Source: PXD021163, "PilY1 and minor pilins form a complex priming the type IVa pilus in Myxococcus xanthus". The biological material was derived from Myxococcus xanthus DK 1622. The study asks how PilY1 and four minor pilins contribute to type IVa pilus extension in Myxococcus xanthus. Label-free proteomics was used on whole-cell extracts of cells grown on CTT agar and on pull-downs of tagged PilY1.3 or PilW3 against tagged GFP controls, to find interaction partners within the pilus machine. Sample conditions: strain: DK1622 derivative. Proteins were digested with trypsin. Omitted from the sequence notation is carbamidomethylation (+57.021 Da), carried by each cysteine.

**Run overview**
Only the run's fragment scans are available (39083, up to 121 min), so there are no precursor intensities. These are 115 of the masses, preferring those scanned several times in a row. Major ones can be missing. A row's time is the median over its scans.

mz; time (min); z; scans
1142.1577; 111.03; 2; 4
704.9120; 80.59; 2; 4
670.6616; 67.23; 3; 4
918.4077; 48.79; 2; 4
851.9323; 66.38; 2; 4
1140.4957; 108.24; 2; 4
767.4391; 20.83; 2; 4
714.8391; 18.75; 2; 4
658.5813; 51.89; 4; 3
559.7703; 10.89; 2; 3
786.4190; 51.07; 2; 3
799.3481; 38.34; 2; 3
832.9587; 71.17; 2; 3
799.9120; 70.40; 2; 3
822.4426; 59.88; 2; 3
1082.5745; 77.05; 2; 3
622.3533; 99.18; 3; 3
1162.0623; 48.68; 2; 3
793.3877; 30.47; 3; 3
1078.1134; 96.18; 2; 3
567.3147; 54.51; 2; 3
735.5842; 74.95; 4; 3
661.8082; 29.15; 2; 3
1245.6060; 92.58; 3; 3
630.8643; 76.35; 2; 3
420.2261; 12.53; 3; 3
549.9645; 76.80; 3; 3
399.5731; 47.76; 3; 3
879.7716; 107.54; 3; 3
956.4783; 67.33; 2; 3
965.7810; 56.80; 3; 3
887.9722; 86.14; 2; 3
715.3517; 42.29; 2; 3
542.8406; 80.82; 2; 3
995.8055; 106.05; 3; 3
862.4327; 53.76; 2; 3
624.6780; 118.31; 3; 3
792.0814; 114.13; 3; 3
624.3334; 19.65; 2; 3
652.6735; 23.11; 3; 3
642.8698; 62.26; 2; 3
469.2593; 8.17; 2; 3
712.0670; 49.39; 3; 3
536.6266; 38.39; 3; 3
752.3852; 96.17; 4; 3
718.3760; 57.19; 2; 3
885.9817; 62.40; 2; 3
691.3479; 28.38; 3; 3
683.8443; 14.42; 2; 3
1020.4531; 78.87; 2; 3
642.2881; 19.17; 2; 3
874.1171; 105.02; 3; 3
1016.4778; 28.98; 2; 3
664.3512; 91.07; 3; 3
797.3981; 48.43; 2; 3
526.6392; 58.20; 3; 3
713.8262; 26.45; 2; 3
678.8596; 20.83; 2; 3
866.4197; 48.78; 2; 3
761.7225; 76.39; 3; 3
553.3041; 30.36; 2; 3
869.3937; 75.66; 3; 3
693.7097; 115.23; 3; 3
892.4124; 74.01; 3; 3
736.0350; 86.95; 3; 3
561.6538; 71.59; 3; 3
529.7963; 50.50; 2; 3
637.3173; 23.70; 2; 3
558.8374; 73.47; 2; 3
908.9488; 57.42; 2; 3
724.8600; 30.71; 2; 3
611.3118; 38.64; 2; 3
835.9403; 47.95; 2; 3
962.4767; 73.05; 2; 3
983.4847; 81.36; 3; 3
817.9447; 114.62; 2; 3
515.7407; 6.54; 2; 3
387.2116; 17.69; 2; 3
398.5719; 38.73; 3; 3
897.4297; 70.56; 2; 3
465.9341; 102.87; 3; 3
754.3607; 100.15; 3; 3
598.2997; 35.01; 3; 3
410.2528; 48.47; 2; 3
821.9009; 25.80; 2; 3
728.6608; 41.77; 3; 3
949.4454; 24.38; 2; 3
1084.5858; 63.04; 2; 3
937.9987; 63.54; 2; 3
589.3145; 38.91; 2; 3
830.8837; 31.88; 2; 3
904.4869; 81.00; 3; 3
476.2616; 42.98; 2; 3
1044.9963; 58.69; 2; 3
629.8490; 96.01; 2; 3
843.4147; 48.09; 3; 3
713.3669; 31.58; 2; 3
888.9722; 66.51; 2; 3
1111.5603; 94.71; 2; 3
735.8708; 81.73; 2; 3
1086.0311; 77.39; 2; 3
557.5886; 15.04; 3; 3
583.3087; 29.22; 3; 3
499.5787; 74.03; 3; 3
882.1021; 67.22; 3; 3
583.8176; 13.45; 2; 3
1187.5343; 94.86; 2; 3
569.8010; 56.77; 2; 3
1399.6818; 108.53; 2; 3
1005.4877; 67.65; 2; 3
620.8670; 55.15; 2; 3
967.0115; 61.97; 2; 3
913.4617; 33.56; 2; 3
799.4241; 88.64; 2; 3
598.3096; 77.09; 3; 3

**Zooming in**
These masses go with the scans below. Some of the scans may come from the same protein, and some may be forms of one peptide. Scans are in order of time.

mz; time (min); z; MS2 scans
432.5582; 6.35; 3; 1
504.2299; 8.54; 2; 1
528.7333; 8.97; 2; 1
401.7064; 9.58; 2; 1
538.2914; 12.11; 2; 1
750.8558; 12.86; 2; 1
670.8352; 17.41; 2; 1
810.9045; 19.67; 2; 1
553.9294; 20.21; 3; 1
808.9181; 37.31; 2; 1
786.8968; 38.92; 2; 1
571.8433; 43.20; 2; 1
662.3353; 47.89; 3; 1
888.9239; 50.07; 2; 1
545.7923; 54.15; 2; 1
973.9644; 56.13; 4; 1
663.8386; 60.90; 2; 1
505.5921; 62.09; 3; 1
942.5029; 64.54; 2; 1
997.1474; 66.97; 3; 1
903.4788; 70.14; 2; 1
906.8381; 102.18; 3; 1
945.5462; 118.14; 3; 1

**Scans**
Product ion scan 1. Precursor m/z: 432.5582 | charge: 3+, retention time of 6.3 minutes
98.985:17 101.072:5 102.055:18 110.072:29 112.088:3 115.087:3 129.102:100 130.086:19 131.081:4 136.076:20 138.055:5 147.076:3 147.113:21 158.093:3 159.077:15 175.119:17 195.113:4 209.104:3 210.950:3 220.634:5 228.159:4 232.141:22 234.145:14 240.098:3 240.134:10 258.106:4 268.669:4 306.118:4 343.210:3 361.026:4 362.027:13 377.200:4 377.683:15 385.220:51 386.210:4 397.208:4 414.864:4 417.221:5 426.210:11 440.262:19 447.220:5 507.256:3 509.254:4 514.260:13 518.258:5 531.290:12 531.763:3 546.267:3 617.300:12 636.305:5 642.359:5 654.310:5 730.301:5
Best candidate: RLDEKEQYSK
Confidence: 99%
Peak labels: 129.10 (y1-H2O), 385.22 (b3), 147.11 (y1), 136.08 (imm(Y)), 130.09 (y1-NH3), 102.06 (imm(E)), 234.15 (y2), 514.26 (b4), 654.31 (y5), 636.31 (y5-H2O), 642.36 (b5), 447.22 (y7-H2O²⁺), 101.07 (imm(Q)), 397.21 (y3), 377.20 (b6-H2O²⁺), 112.09 (imm(R-NH3)), 531.76 (b8²⁺), 507.26 (y4-H2O)

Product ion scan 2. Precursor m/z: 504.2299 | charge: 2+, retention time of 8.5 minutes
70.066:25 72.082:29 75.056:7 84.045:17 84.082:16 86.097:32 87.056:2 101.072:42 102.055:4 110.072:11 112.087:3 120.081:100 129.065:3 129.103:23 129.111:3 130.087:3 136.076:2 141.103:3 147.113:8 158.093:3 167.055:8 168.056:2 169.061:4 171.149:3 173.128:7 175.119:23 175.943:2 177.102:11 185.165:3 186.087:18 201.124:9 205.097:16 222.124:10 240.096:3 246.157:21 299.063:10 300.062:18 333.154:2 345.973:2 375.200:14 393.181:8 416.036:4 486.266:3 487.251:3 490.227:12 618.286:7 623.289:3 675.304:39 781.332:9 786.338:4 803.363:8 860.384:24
Best candidate: FGQGQDEAR
Confidence: 99%
Peak labels: 120.08 (imm(F)), 101.07 (imm(Q)), 675.30 (y6), 860.38 (y8), 175.12 (y1), 246.16 (y2), 186.09 (int. GQ), 84.05 (imm(E-H2O)), 205.10 (b2), 375.20 (y3), 490.23 (y4), 177.10 (a2), 393.18 (y7-H2O²⁺), 803.36 (y7), 618.29 (y5), 786.34 (y7-NH3), 102.06 (imm(E)), 112.09 (imm(R-NH3)), 158.09 (y1-NH3), 333.15 (b3)

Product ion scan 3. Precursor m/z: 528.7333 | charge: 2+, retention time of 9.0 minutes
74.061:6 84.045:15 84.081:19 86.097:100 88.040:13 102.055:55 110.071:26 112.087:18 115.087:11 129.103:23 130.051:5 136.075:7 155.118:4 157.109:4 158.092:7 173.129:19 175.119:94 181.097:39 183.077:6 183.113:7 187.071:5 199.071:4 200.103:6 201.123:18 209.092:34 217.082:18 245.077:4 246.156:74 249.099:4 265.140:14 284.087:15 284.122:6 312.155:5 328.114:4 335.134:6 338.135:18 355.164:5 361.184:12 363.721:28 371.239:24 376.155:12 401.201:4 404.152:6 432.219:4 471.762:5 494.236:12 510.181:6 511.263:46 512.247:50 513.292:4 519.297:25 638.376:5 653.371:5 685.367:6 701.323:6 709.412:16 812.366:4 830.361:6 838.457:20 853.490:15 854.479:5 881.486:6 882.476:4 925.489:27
Best candidate: EPEGDPADAR
Confidence: 99%
Peak labels: 175.12 (y1), 246.16 (y2), 102.06 (a1), 512.25 (y5-NH3), 511.26 (y5-H2O), 209.09 (b2-H2O), 112.09 (imm(R-NH3)), 338.14 (b3-H2O), 84.05 (imm(E-H2O)), 265.14 (y5²⁺), 88.04 (imm(D)), 361.18 (y3), 158.09 (y1-NH3), 701.32 (y7), 284.12 (int. PEG), 830.36 (y8), 510.18 (b5-H2O), 355.16 (int. PADA), 432.22 (y4), 157.11 (y1-H2O)

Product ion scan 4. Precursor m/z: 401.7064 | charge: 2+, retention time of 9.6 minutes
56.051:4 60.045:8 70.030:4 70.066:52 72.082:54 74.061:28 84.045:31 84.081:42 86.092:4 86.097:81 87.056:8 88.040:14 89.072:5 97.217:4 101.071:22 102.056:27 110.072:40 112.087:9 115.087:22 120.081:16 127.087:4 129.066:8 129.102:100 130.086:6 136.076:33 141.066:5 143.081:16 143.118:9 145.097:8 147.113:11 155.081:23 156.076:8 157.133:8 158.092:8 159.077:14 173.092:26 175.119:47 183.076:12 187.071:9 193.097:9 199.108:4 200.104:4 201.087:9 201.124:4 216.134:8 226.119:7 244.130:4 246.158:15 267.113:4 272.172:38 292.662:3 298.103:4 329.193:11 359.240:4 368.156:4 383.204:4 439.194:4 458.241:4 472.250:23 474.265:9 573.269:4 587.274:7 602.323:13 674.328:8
Best candidate: TGATEPAR
Confidence: 45%
Alternatives: AEQDLAR (30%)
Another sequence also explains some of the peaks.
Peak labels (first sequence): 70.07 (imm(P)), 175.12 (y1), 84.05 (imm(E-H2O)), 74.06 (a1), 102.06 (imm(E)), 472.25 (y4), 246.16 (y2), 159.08 (b2), 112.09 (imm(R-NH3)), 158.09 (y1-NH3), 141.07 (b2-H2O)

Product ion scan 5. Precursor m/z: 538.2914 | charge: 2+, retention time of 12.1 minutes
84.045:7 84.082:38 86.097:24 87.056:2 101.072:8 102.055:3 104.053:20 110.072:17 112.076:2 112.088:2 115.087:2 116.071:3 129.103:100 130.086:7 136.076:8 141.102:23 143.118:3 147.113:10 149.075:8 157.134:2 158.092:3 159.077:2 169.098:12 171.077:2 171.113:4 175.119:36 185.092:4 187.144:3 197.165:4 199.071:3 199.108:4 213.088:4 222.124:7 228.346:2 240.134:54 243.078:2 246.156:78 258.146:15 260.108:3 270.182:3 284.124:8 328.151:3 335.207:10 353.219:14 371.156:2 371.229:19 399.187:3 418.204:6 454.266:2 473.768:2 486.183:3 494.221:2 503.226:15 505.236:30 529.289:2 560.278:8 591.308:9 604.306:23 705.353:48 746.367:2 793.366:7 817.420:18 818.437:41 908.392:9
Best candidate: EKLTVSGDAR
Confidence: 99%
Peak labels: 246.16 (y2), 240.13 (b2-H2O), 705.35 (y7), 818.44 (y8), 84.08 (imm(K-NH3)), 175.12 (y1), 505.24 (y5), 86.10 (imm(L/I)), 604.31 (y6), 371.23 (b3), 258.15 (b2), 353.22 (b3-H2O), 84.05 (imm(E-H2O)), 418.20 (y4), 102.06 (a1), 158.09 (y1-NH3), 454.27 (b4-H2O), 473.77 (y9²⁺), 112.09 (imm(R-NH3)), 529.29 (p-H2O²⁺)

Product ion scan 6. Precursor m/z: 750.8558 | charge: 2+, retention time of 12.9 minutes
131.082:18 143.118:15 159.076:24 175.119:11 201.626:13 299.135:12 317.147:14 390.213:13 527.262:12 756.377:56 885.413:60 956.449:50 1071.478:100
Best candidate: SATGLDAEGATHSQR
Confidence: 99%
Peak labels: 1071.48 (y10), 885.41 (y8), 756.38 (y7), 956.45 (y9), 159.08 (b2), 131.08 (a2), 317.15 (b4), 390.21 (y3), 527.26 (y4), 299.14 (b4-H2O), 175.12 (y1)

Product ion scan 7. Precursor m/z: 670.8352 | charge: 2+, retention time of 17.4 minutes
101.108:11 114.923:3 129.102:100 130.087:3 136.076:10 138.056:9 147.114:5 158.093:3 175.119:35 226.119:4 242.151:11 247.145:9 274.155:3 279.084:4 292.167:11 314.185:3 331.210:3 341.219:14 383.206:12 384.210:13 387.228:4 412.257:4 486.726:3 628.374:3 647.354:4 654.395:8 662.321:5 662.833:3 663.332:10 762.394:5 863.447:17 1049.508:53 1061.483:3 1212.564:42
Best candidate: KYGETVCTAGVR
Confidence: 99%
Peak labels: 1049.51 (y10), 1212.56 (y11), 175.12 (y1), 863.45 (y8), 101.11 (a1), 292.17 (b2), 663.33 (y6), 136.08 (imm(Y)), 762.39 (y7), 662.32 (p-NH3²⁺), 331.21 (y3), 314.19 (y3-NH3), 158.09 (y1-NH3), 274.16 (b2-H2O)

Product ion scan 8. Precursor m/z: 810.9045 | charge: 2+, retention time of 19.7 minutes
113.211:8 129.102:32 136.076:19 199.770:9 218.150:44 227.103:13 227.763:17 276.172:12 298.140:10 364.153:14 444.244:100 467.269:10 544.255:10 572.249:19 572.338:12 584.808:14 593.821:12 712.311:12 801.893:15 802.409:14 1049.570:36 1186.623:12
Best candidate: EAYAHSATAFKPEAK
Confidence: 90%
Peak labels: 444.24 (y4), 218.15 (y2), 1049.57 (y10), 129.10 (y1-H2O), 136.08 (imm(Y)), 572.25 (b5), 801.89 (p-H2O²⁺), 584.81 (y11-H2O²⁺), 364.15 (b3), 227.10 (int. PE), 276.17 (int. FK), 593.82 (y11²⁺), 1186.62 (y11), 572.34 (y5), 712.31 (b7-H2O), 298.14 (int. PEA), 544.26 (a5)

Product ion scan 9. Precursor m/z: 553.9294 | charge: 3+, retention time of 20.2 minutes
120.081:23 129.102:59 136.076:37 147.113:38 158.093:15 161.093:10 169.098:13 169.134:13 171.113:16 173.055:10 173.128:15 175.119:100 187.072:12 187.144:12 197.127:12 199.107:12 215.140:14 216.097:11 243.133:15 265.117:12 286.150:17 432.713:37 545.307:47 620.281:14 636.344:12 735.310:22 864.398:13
Best candidate: KNPEGLASQDGGEAMR
Confidence: 60%
Peak labels: 175.12 (y1), 735.31 (y7), 158.09 (y1-NH3), 620.28 (y6)

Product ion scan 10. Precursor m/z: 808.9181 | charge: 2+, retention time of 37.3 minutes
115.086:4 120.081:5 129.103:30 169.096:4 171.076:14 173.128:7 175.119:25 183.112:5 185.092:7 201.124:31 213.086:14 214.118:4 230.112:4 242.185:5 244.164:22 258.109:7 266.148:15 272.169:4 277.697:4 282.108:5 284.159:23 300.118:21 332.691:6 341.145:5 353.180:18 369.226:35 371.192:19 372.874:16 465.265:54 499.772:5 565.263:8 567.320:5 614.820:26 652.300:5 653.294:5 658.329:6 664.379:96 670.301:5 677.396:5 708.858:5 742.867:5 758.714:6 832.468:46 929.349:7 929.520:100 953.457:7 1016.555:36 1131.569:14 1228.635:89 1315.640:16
Best candidate: LSTSPDSPPAPPTPPR
Confidence: 99%
Peak labels: 929.52 (y9), 664.38 (y6), 1228.64 (y12), 465.27 (y9²⁺), 832.47 (y8), 1016.56 (y10), 369.23 (y3), 201.12 (b2), 614.82 (y12²⁺), 175.12 (y1), 284.16 (b3-H2O), 300.12 (int. SPD), 371.19 (b4-H2O), 353.18 (int. SPPA), 266.15 (int. PPA), 1131.57 (y11), 213.09 (int. PD), 565.26 (int. PDSPPA), 185.09 (int. SP), 173.13 (a2), 953.46 (b10), 658.33 (y13²⁺), 670.30 (b7-H2O), 567.32 (y5), 708.86 (y14²⁺), 282.11 (int. SPD-H2O), 183.11 (b2-H2O), 499.77 (y10-H2O²⁺), 169.10 (int. PA), 272.17 (y2)

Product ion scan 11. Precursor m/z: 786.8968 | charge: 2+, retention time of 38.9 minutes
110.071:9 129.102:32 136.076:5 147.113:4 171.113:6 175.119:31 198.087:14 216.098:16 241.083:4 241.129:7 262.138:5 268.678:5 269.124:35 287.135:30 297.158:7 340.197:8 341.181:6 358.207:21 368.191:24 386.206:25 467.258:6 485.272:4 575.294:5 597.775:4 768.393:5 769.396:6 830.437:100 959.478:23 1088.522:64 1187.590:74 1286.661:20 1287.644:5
Best candidate: GGTAVVEEPASGLTER
Confidence: 90%
Peak labels: 830.44 (y8), 1187.59 (y11), 1088.52 (y10), 269.12 (b4-H2O), 175.12 (y1), 287.14 (b4), 386.21 (b5), 368.19 (b5-H2O), 959.48 (y9), 358.21 (a5), 1286.66 (y12), 216.10 (b3), 198.09 (b3-H2O), 467.26 (b6-H2O), 171.11 (int. AV), 485.27 (b6)

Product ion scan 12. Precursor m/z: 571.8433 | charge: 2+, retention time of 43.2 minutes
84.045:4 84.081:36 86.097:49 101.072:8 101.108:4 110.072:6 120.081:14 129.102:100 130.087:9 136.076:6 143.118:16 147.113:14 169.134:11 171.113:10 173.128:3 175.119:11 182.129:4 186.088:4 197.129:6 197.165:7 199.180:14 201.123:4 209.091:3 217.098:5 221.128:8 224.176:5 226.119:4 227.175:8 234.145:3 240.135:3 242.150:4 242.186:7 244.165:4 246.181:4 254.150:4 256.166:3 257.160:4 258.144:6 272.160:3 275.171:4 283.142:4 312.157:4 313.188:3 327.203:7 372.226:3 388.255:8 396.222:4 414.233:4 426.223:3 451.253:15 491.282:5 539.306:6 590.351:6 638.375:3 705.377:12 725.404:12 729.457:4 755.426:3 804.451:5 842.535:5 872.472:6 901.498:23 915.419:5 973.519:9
Best candidate: KLPVDVGSLSK
Confidence: 99%
Peak labels: 129.10 (y1-H2O), 86.10 (imm(L/I)), 84.08 (imm(K-NH3)), 901.50 (y9), 451.25 (y9²⁺), 147.11 (y1), 705.38 (y7), 130.09 (y1-NH3), 242.19 (b2), 258.14 (int. GSL), 590.35 (y6), 804.45 (y8), 491.28 (y5), 224.18 (b2-H2O), 101.11 (a1), 312.16 (int. PVD), 234.15 (y2), 240.14 (int. GSL-H2O)

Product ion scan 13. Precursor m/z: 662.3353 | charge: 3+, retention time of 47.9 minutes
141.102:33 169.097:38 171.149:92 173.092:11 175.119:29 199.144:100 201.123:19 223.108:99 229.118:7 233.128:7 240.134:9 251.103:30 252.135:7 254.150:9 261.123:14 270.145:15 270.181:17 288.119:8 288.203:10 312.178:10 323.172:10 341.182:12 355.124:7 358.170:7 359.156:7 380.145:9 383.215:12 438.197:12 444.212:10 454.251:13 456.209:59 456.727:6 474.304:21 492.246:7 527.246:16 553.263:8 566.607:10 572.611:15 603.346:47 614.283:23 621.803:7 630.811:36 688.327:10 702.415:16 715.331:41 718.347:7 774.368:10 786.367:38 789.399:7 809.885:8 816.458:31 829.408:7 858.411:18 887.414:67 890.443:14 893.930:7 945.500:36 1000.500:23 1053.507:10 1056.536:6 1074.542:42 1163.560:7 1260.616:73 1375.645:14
Best candidate: VVAPATADPYLTATCAAHR
Confidence: 99%
Peak labels: 199.14 (b2), 171.15 (a2), 1260.62 (y11), 887.41 (y8), 456.21 (int. PATAD), 715.33 (y6), 169.10 (int. AP), 786.37 (y7), 630.81 (y11²⁺), 141.10 (int. AP-CO), 175.12 (y1), 1000.50 (y9), 614.28 (y5), 858.41 (y16²⁺), 270.18 (b3), 270.15 (int. PAT), 572.61 (y16³⁺), 1375.65 (y12), 261.12 (int. PY), 454.25 (y4), 341.18 (int. APAT), 383.22 (y3), 173.09 (int. AT), 312.18 (y2), 774.37 (y14²⁺), 688.33 (y12²⁺), 444.21 (y8²⁺), 240.13 (int. APA), 809.89 (y15²⁺), 288.12 (int. TAD), 553.26 (int. PATADP), 252.14 (int. PAT-H2O), 1163.56 (y10), 233.13 (int. PY-CO), 621.80 (y11-H2O²⁺), 358.17 (y6²⁺), 359.16 (int. ATAD), 893.93 (y17²⁺)
Probable co-eluting peptide: SYEENVESVIR (2+, m/z 662.82): 251.10 (b2), 288.20 (y2), 380.15 (b3), 474.30 (y4), 603.35 (y5), 702.42 (y6), 816.46 (y7), 945.50 (y8), 1074.54 (y9)

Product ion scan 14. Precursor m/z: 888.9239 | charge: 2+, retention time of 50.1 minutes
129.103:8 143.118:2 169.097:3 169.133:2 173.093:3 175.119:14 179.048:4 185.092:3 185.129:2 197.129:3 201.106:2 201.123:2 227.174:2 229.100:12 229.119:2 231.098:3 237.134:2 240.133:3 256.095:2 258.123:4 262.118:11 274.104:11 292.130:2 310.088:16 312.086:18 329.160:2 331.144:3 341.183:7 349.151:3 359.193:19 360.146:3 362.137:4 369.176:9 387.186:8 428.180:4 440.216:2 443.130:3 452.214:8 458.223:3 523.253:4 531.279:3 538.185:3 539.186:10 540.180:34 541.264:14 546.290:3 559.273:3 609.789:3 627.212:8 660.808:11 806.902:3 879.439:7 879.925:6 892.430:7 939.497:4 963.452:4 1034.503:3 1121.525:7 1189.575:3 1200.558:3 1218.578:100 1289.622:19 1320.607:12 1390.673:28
Best candidate: TN(+0.98)GITAPSAASQMELER
Confidence: 95%
Peak labels: 1218.58 (y11), 1390.67 (y13), 359.19 (a4), 1289.62 (y12), 175.12 (y1), 541.26 (b6-H2O), 274.10 (b3), 369.18 (b4-H2O), 387.19 (b4), 1121.53 (y10), 892.43 (y7), 879.93 (p-H2O²⁺), 963.45 (y8), 559.27 (b6), 185.09 (int. PS), 1034.50 (y9), 546.29 (y4), 609.79 (y11²⁺), 173.09 (int. TA), 531.28 (a6), 169.10 (int. AP), 1200.56 (y11-H2O), 256.10 (b3-H2O)

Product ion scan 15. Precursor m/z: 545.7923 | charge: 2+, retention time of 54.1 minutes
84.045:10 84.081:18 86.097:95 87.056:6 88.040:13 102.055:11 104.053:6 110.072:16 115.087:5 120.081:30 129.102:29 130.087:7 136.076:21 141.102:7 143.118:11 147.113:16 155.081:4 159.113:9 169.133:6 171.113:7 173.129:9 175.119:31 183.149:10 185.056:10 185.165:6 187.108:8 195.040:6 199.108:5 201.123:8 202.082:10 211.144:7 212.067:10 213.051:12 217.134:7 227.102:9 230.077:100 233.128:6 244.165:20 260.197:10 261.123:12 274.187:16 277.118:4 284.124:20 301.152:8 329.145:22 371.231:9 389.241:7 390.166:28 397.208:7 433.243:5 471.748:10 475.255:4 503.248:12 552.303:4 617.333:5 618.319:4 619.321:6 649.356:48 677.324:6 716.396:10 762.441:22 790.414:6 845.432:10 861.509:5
Best candidate: DNVLPYELK
Confidence: 99%
Peak labels: 230.08 (b2), 86.10 (imm(L/I)), 649.36 (y5), 129.10 (y1-H2O), 390.17 (int. PYE), 329.15 (b3), 762.44 (y6), 136.08 (imm(Y)), 84.08 (imm(K-NH3)), 147.11 (y1), 88.04 (a1), 261.12 (int. PY), 213.05 (b2-NH3), 503.25 (int. LPYE), 102.06 (imm(E)), 212.07 (b2-H2O), 84.05 (imm(E-H2O)), 202.08 (a2), 260.20 (y2), 183.15 (int. LP-CO), 371.23 (y3-H2O), 301.15 (a3), 211.14 (int. LP), 130.09 (y1-NH3), 389.24 (y3), 233.13 (int. PY-CO), 87.06 (imm(N)), 861.51 (y7), 552.30 (y4)

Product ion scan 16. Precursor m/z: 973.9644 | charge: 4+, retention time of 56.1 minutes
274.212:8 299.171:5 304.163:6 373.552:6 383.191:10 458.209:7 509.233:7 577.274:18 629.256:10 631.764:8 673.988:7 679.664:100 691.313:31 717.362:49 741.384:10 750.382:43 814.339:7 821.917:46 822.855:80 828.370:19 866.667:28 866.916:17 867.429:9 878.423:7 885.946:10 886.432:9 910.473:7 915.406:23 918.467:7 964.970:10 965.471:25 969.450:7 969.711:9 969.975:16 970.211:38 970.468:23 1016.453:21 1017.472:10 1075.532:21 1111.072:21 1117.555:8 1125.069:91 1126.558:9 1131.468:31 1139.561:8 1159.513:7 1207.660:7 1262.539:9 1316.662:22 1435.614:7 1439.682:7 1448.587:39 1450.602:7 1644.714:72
Best candidate: NTVDVRPETYRPVDQHELVPVGEMDTSHNWSER
Confidence: 90%
Peak labels: 679.66 (b17³⁺), 1125.07 (b19²⁺), 822.86 (y14²⁺), 1644.71 (y14), 717.36 (b18³⁺), 821.92 (b14²⁺), 750.38 (b19³⁺), 1448.59 (y12), 1131.47 (y9), 691.31 (y5), 915.41 (y7), 1075.53 (b18²⁺), 1016.45 (y8), 828.37 (y6), 577.27 (y4), 383.19 (b7-NH3²⁺), 629.26 (int. PVGEMD), 885.95 (b15²⁺), 969.71 (p-NH3⁴⁺), 1262.54 (y10), 631.76 (y10²⁺), 814.34 (y14-NH3²⁺), 969.45 (p-H2O⁴⁺), 458.21 (y7²⁺), 304.16 (y2)

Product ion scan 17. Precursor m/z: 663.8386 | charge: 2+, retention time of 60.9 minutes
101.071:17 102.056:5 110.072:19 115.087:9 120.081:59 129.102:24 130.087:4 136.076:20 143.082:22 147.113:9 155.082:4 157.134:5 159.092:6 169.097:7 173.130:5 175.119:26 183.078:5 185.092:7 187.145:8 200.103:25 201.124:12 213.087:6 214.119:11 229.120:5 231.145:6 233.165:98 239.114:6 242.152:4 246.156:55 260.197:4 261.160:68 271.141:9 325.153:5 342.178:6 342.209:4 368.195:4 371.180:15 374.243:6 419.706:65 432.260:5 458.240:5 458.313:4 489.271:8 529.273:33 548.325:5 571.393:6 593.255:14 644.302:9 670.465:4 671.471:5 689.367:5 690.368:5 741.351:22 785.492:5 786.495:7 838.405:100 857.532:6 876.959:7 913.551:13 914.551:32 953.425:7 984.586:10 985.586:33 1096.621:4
Best candidate: FLLDPPDAPDAR
Confidence: 99%
Peak labels: 838.41 (y8), 233.17 (a2), 261.16 (b2), 419.71 (y8²⁺), 120.08 (imm(F)), 246.16 (y2), 529.27 (y5), 175.12 (y1), 741.35 (y7), 371.18 (y7²⁺), 593.26 (int. PPDAPD), 201.12 (int. LD-CO), 644.30 (y6), 489.27 (b4), 169.10 (int. AP), 953.43 (y9), 185.09 (int. DP-CO), 213.09 (int. DP), 374.24 (b3), 229.12 (int. LD), 458.24 (y4)
Probable co-eluting peptide: AAAQAGADVIAVIR (2+, m/z 663.38): 143.08 (b2), 214.12 (b3), 342.18 (b4), 571.39 (y5), 670.47 (y6), 785.49 (y7), 913.55 (y9), 984.59 (y10)

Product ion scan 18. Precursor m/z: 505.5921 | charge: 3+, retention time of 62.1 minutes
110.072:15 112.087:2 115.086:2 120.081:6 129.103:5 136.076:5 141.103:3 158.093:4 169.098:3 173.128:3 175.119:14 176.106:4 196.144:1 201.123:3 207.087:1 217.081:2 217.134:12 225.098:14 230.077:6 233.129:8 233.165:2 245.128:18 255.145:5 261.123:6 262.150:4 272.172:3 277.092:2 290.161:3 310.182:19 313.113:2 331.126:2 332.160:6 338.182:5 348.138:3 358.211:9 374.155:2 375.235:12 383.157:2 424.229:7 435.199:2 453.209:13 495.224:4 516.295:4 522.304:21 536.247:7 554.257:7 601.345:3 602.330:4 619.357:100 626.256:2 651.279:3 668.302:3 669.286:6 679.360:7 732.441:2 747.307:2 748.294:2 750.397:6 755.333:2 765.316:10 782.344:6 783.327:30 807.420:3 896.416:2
Best candidate: none found
Some peaks fit a peptide that may have been co-isolated: HSLDTNNIPFLSR (3+, m/z 505.26): 175.12 (y1), 225.10 (b2), 262.15 (y2), 338.18 (b3), 375.24 (y3), 453.21 (b4), 522.30 (y4), 554.26 (b5), 619.36 (y5), 668.30 (b6), 732.44 (y6), 782.34 (b7)

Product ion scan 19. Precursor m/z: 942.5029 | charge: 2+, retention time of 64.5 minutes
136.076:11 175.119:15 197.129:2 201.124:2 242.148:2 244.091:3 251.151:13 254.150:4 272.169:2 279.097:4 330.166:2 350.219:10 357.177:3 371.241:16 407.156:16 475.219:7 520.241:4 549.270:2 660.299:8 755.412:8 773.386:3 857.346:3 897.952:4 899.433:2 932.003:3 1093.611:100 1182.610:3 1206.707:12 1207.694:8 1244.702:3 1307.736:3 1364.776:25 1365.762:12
Best candidate: YDQLGTIPLQGNNVPVR
Confidence: 99%
Peak labels: 1093.61 (y10), 1364.78 (y13), 371.24 (y3), 407.16 (b3), 175.12 (y1), 1206.71 (y11), 136.08 (imm(Y)), 660.30 (b6-H2O), 755.41 (y7), 279.10 (b2), 520.24 (b4), 357.18 (int. DQL), 773.39 (b7-H2O), 1307.74 (y12), 244.09 (int. DQ), 197.13 (int. VP), 242.15 (int. QL)

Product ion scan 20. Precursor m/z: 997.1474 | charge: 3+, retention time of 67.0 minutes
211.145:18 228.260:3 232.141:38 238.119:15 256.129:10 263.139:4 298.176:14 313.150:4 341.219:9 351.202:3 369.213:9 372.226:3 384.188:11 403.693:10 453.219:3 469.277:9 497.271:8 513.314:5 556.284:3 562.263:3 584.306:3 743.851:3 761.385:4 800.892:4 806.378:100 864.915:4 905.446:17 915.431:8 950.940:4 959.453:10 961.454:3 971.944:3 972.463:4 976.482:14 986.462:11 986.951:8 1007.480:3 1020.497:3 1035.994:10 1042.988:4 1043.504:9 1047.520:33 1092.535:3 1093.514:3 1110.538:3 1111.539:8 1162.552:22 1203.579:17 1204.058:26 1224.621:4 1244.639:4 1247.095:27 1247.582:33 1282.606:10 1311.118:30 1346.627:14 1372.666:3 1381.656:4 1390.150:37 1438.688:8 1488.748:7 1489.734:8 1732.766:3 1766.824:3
Best candidate: LPSAGASGENLARPYDEVDAAVPFQSDGR
Confidence: 99%
Peak labels: 806.38 (y7), 232.14 (y2), 1390.15 (y27²⁺), 1047.52 (y10), 1311.12 (y25²⁺), 1247.10 (y23²⁺), 1162.55 (y11), 211.15 (b2), 1203.58 (y22²⁺), 905.45 (y8), 238.12 (int. PSA-H2O), 1346.63 (y26²⁺), 976.48 (y9), 298.18 (b3), 384.19 (int. PSAGA), 403.69 (y7²⁺), 1282.61 (y24²⁺), 256.13 (int. PSA), 959.45 (y9-NH3), 469.28 (a6), 369.21 (b4), 341.22 (a4), 1438.69 (y28²⁺), 497.27 (b6), 313.15 (int. PSAG), 864.92 (b17²⁺), 1224.62 (b13), 1042.99 (b21²⁺), 1381.66 (y27-NH3²⁺), 961.45 (y17²⁺), 351.20 (b4-H2O), 1110.54 (y20²⁺), 1007.48 (b20²⁺), 584.31 (b7), 1092.54 (b22²⁺), 1372.67 (y13-H2O), 562.26 (y5)

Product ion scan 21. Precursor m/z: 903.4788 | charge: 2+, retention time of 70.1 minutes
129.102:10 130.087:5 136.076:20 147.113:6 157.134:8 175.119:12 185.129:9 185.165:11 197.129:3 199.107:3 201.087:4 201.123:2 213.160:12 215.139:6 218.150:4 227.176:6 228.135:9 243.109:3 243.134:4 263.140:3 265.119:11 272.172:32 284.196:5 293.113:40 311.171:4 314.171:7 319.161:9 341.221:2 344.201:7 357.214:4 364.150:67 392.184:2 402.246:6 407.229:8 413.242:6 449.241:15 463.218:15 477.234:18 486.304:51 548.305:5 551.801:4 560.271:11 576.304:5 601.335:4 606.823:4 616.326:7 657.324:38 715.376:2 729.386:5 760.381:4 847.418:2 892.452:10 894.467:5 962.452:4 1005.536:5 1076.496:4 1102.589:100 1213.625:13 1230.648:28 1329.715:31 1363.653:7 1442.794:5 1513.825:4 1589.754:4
Best candidate: YEAIVQPLYQDPITR
Confidence: 99%
Peak labels: 1102.59 (y9), 364.15 (b3), 486.30 (y4), 293.11 (b2), 1329.72 (y11), 1230.65 (y10), 136.08 (imm(Y)), 477.23 (b4), 449.24 (a4), 1213.63 (y10-NH3), 175.12 (y1), 213.16 (int. IV), 185.17 (int. IV-CO), 265.12 (a2), 892.45 (y7), 185.13 (int. AI), 228.14 (int. VQ), 157.13 (int. AI-CO), 314.17 (int. EAI), 215.14 (int. IT), 413.24 (int. EAIV), 894.47 (p-H2O²⁺), 729.39 (y6), 284.20 (int. AIV), 1005.54 (y8), 576.30 (b5), 548.31 (a5), 1442.79 (y12), 201.09 (int. EA), 1513.83 (y13), 601.34 (y5), 606.82 (y10-H2O²⁺), 551.80 (y9²⁺), 197.13 (int. IT-H2O), 341.22 (int. IVQ)

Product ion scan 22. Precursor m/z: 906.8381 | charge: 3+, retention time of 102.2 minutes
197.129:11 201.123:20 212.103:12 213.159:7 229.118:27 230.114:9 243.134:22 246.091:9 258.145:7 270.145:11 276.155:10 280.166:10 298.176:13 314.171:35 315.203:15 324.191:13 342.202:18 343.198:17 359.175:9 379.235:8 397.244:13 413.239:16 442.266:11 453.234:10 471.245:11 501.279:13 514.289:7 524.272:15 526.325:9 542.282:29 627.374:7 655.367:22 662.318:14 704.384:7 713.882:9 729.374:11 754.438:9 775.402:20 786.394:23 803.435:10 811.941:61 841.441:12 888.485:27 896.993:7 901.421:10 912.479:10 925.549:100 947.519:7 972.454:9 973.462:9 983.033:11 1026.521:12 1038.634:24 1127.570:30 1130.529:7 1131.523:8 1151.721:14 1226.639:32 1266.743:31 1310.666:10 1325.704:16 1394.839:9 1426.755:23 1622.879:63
Best candidate: EVLEALVATGLPVTVVTNAHTDLVEK
Confidence: 99%
Peak labels: 1622.88 (y15), 811.94 (y15²⁺), 314.17 (int. LEA), 1226.64 (y11), 1127.57 (y10), 542.28 (b5), 888.49 (y17-NH3²⁺), 229.12 (b2), 1426.76 (y13), 655.37 (b6), 243.13 (int. LE), 201.12 (a2), 342.20 (b3), 343.20 (int. ATGL), 413.24 (int. VLEA), 1325.70 (y12), 524.27 (b5-H2O), 397.24 (int. PVTV), 298.18 (int. PVT), 324.19 (b3-H2O), 841.44 (y7), 1026.52 (y9), 212.10 (int. ATG-H2O), 983.03 (y19²⁺), 471.25 (b4), 197.13 (int. PV), 912.48 (y8), 803.44 (y15-NH3²⁺), 280.17 (int. PVT-H2O), 453.23 (b4-H2O), 276.16 (y2), 713.88 (y13²⁺), 754.44 (b7), 230.11 (int. ATG), 947.52 (y18²⁺), 627.37 (a6), 258.15 (y2-H2O), 896.99 (y17²⁺), 213.16 (int. VL), 704.38 (y6), 514.29 (a5)
Probable co-eluting peptide: ISSMKDLLPILEQVAR (2+, m/z 907.02): 662.32 (b6), 775.40 (b7), 925.55 (y8), 1038.63 (y9), 1151.72 (y10), 1266.74 (y11), 1394.84 (y12)

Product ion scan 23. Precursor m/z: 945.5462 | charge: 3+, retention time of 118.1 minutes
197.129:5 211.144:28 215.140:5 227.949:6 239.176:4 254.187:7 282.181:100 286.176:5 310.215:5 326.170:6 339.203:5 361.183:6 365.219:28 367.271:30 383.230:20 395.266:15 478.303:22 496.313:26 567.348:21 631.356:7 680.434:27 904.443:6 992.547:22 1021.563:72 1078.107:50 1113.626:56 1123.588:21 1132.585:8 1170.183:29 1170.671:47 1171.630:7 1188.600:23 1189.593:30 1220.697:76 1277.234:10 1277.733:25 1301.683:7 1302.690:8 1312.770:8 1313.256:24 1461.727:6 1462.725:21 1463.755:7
Best candidate: LPAITLALPERPVLGGIMGGLSVQYLR
Confidence: 90%
Peak labels: 282.18 (b3), 1220.70 (y23²⁺), 1021.56 (y19²⁺), 1113.63 (y21²⁺), 1078.11 (y20²⁺), 367.27 (a4), 211.14 (b2), 680.43 (b7), 496.31 (b5), 1277.73 (y24²⁺ iso1), 992.55 (y9), 478.30 (b5-H2O), 567.35 (int. PAITLA), 1123.59 (y10), 383.23 (int. PAIT), 395.27 (b4), 1277.23 (y24²⁺), 254.19 (a3), 215.14 (int. IT), 310.22 (int. PVL), 286.18 (int. AIT), 197.13 (int. PV)

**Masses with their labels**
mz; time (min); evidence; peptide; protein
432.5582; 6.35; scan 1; RLDEKEQYSK; Uncharacterized protein (Q1DBC2)
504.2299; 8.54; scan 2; FGQGQDEAR; Conserved domain protein (Q1CWT1)
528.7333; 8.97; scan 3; EPEGDPADAR; Mechanosensitive ion channel family protein (Q1D0J8)
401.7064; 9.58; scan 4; TGATEPAR (only a guess); Non-ribosomal peptide synthase/polyketide synthase Ta1 (Q1D5F8), if the peptide is right
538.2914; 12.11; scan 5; EKLTVSGDAR; Conserved domain protein (Q1CWT1)
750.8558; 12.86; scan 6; SATGLDAEGATHSQR; Non-ribosomal peptide synthase/polyketide synthase Ta1 (Q1D5F8)
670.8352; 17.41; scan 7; KYGETVCTAGVR; Uncharacterized protein (Q1DBC2)
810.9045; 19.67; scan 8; EAYAHSATAFKPEAK; Conserved domain protein (Q1CWT1)
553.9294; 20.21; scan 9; KNPEGLASQDGGEAMR (uncertain); Non-ribosomal peptide synthase/polyketide synthase Ta1 (Q1D5F8), if the peptide is right
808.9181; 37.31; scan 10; LSTSPDSPPAPPTPPR; Mechanosensitive ion channel family protein (Q1D0J8)
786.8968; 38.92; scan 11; GGTAVVEEPASGLTER; Non-ribosomal peptide synthase/polyketide synthase Ta1 (Q1D5F8)
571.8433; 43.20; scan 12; KLPVDVGSLSK; Mechanosensitive ion channel family protein (Q1D0J8)
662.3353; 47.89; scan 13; VVAPATADPYLTATCAAHR; Conserved domain protein (Q1CWT1)
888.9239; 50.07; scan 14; TN(+0.98)GITAPSAASQMELER; Non-ribosomal peptide synthase/polyketide synthase Ta1 (Q1D5F8)
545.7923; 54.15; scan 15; DNVLPYELK; Conserved domain protein (Q1CWT1)
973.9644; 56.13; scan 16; NTVDVRPETYRPVDQHELVPVGEMDTSHNWSER; Uncharacterized protein (Q1DBC2)
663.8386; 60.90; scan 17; FLLDPPDAPDAR; Conserved domain protein (Q1CWT1)
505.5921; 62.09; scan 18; no label; -
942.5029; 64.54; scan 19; YDQLGTIPLQGNNVPVR; Mechanosensitive ion channel family protein (Q1D0J8)
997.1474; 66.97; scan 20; LPSAGASGENLARPYDEVDAAVPFQSDGR; Organic solvent tolerance protein (Q1D8U8)
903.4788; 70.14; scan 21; YEAIVQPLYQDPITR; Organic solvent tolerance protein (Q1D8U8)
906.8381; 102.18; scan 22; EVLEALVATGLPVTVVTNAHTDLVEK; Conserved domain protein (Q1CWT1)
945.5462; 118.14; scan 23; LPAITLALPERPVLGGIMGGLSVQYLR; Organic solvent tolerance protein (Q1D8U8)

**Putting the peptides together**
- Scans 1, 7 and 16: 3 peptides of Uncharacterized protein (MXAN_1805, Q1DBC2). These scans cover residues 19-30, 45-54 and 65-97 of its 273 residues.
- Scans 2, 5, 8, 13, 15, 17 and 22: 7 peptides of Conserved domain protein (MXAN_7029, Q1CWT1). These scans cover residues 66-84, 89-97, 108-148, 159-168, 170-181 and 251-259 of its 282 residues.
- Scans 3, 10, 12 and 19: 4 peptides of Mechanosensitive ion channel family protein (MXAN_5687, Q1D0J8). These scans cover residues 94-131 and 536-551 of its 552 residues.
- Scans 6, 11 and 14: 3 peptides of Non-ribosomal peptide synthase/polyketide synthase Ta1 (MXAN_3935, Q1D5F8). These scans cover residues 242-256, 6409-6424 and 6937-6953 of its 8982 residues. Scans 4 and 9 may belong here too.
- Scans 20, 21 and 23: 3 peptides of Organic solvent tolerance protein (MXAN_2708, Q1D8U8). These scans cover residues 445-471, 610-638 and 810-824 of its 878 residues.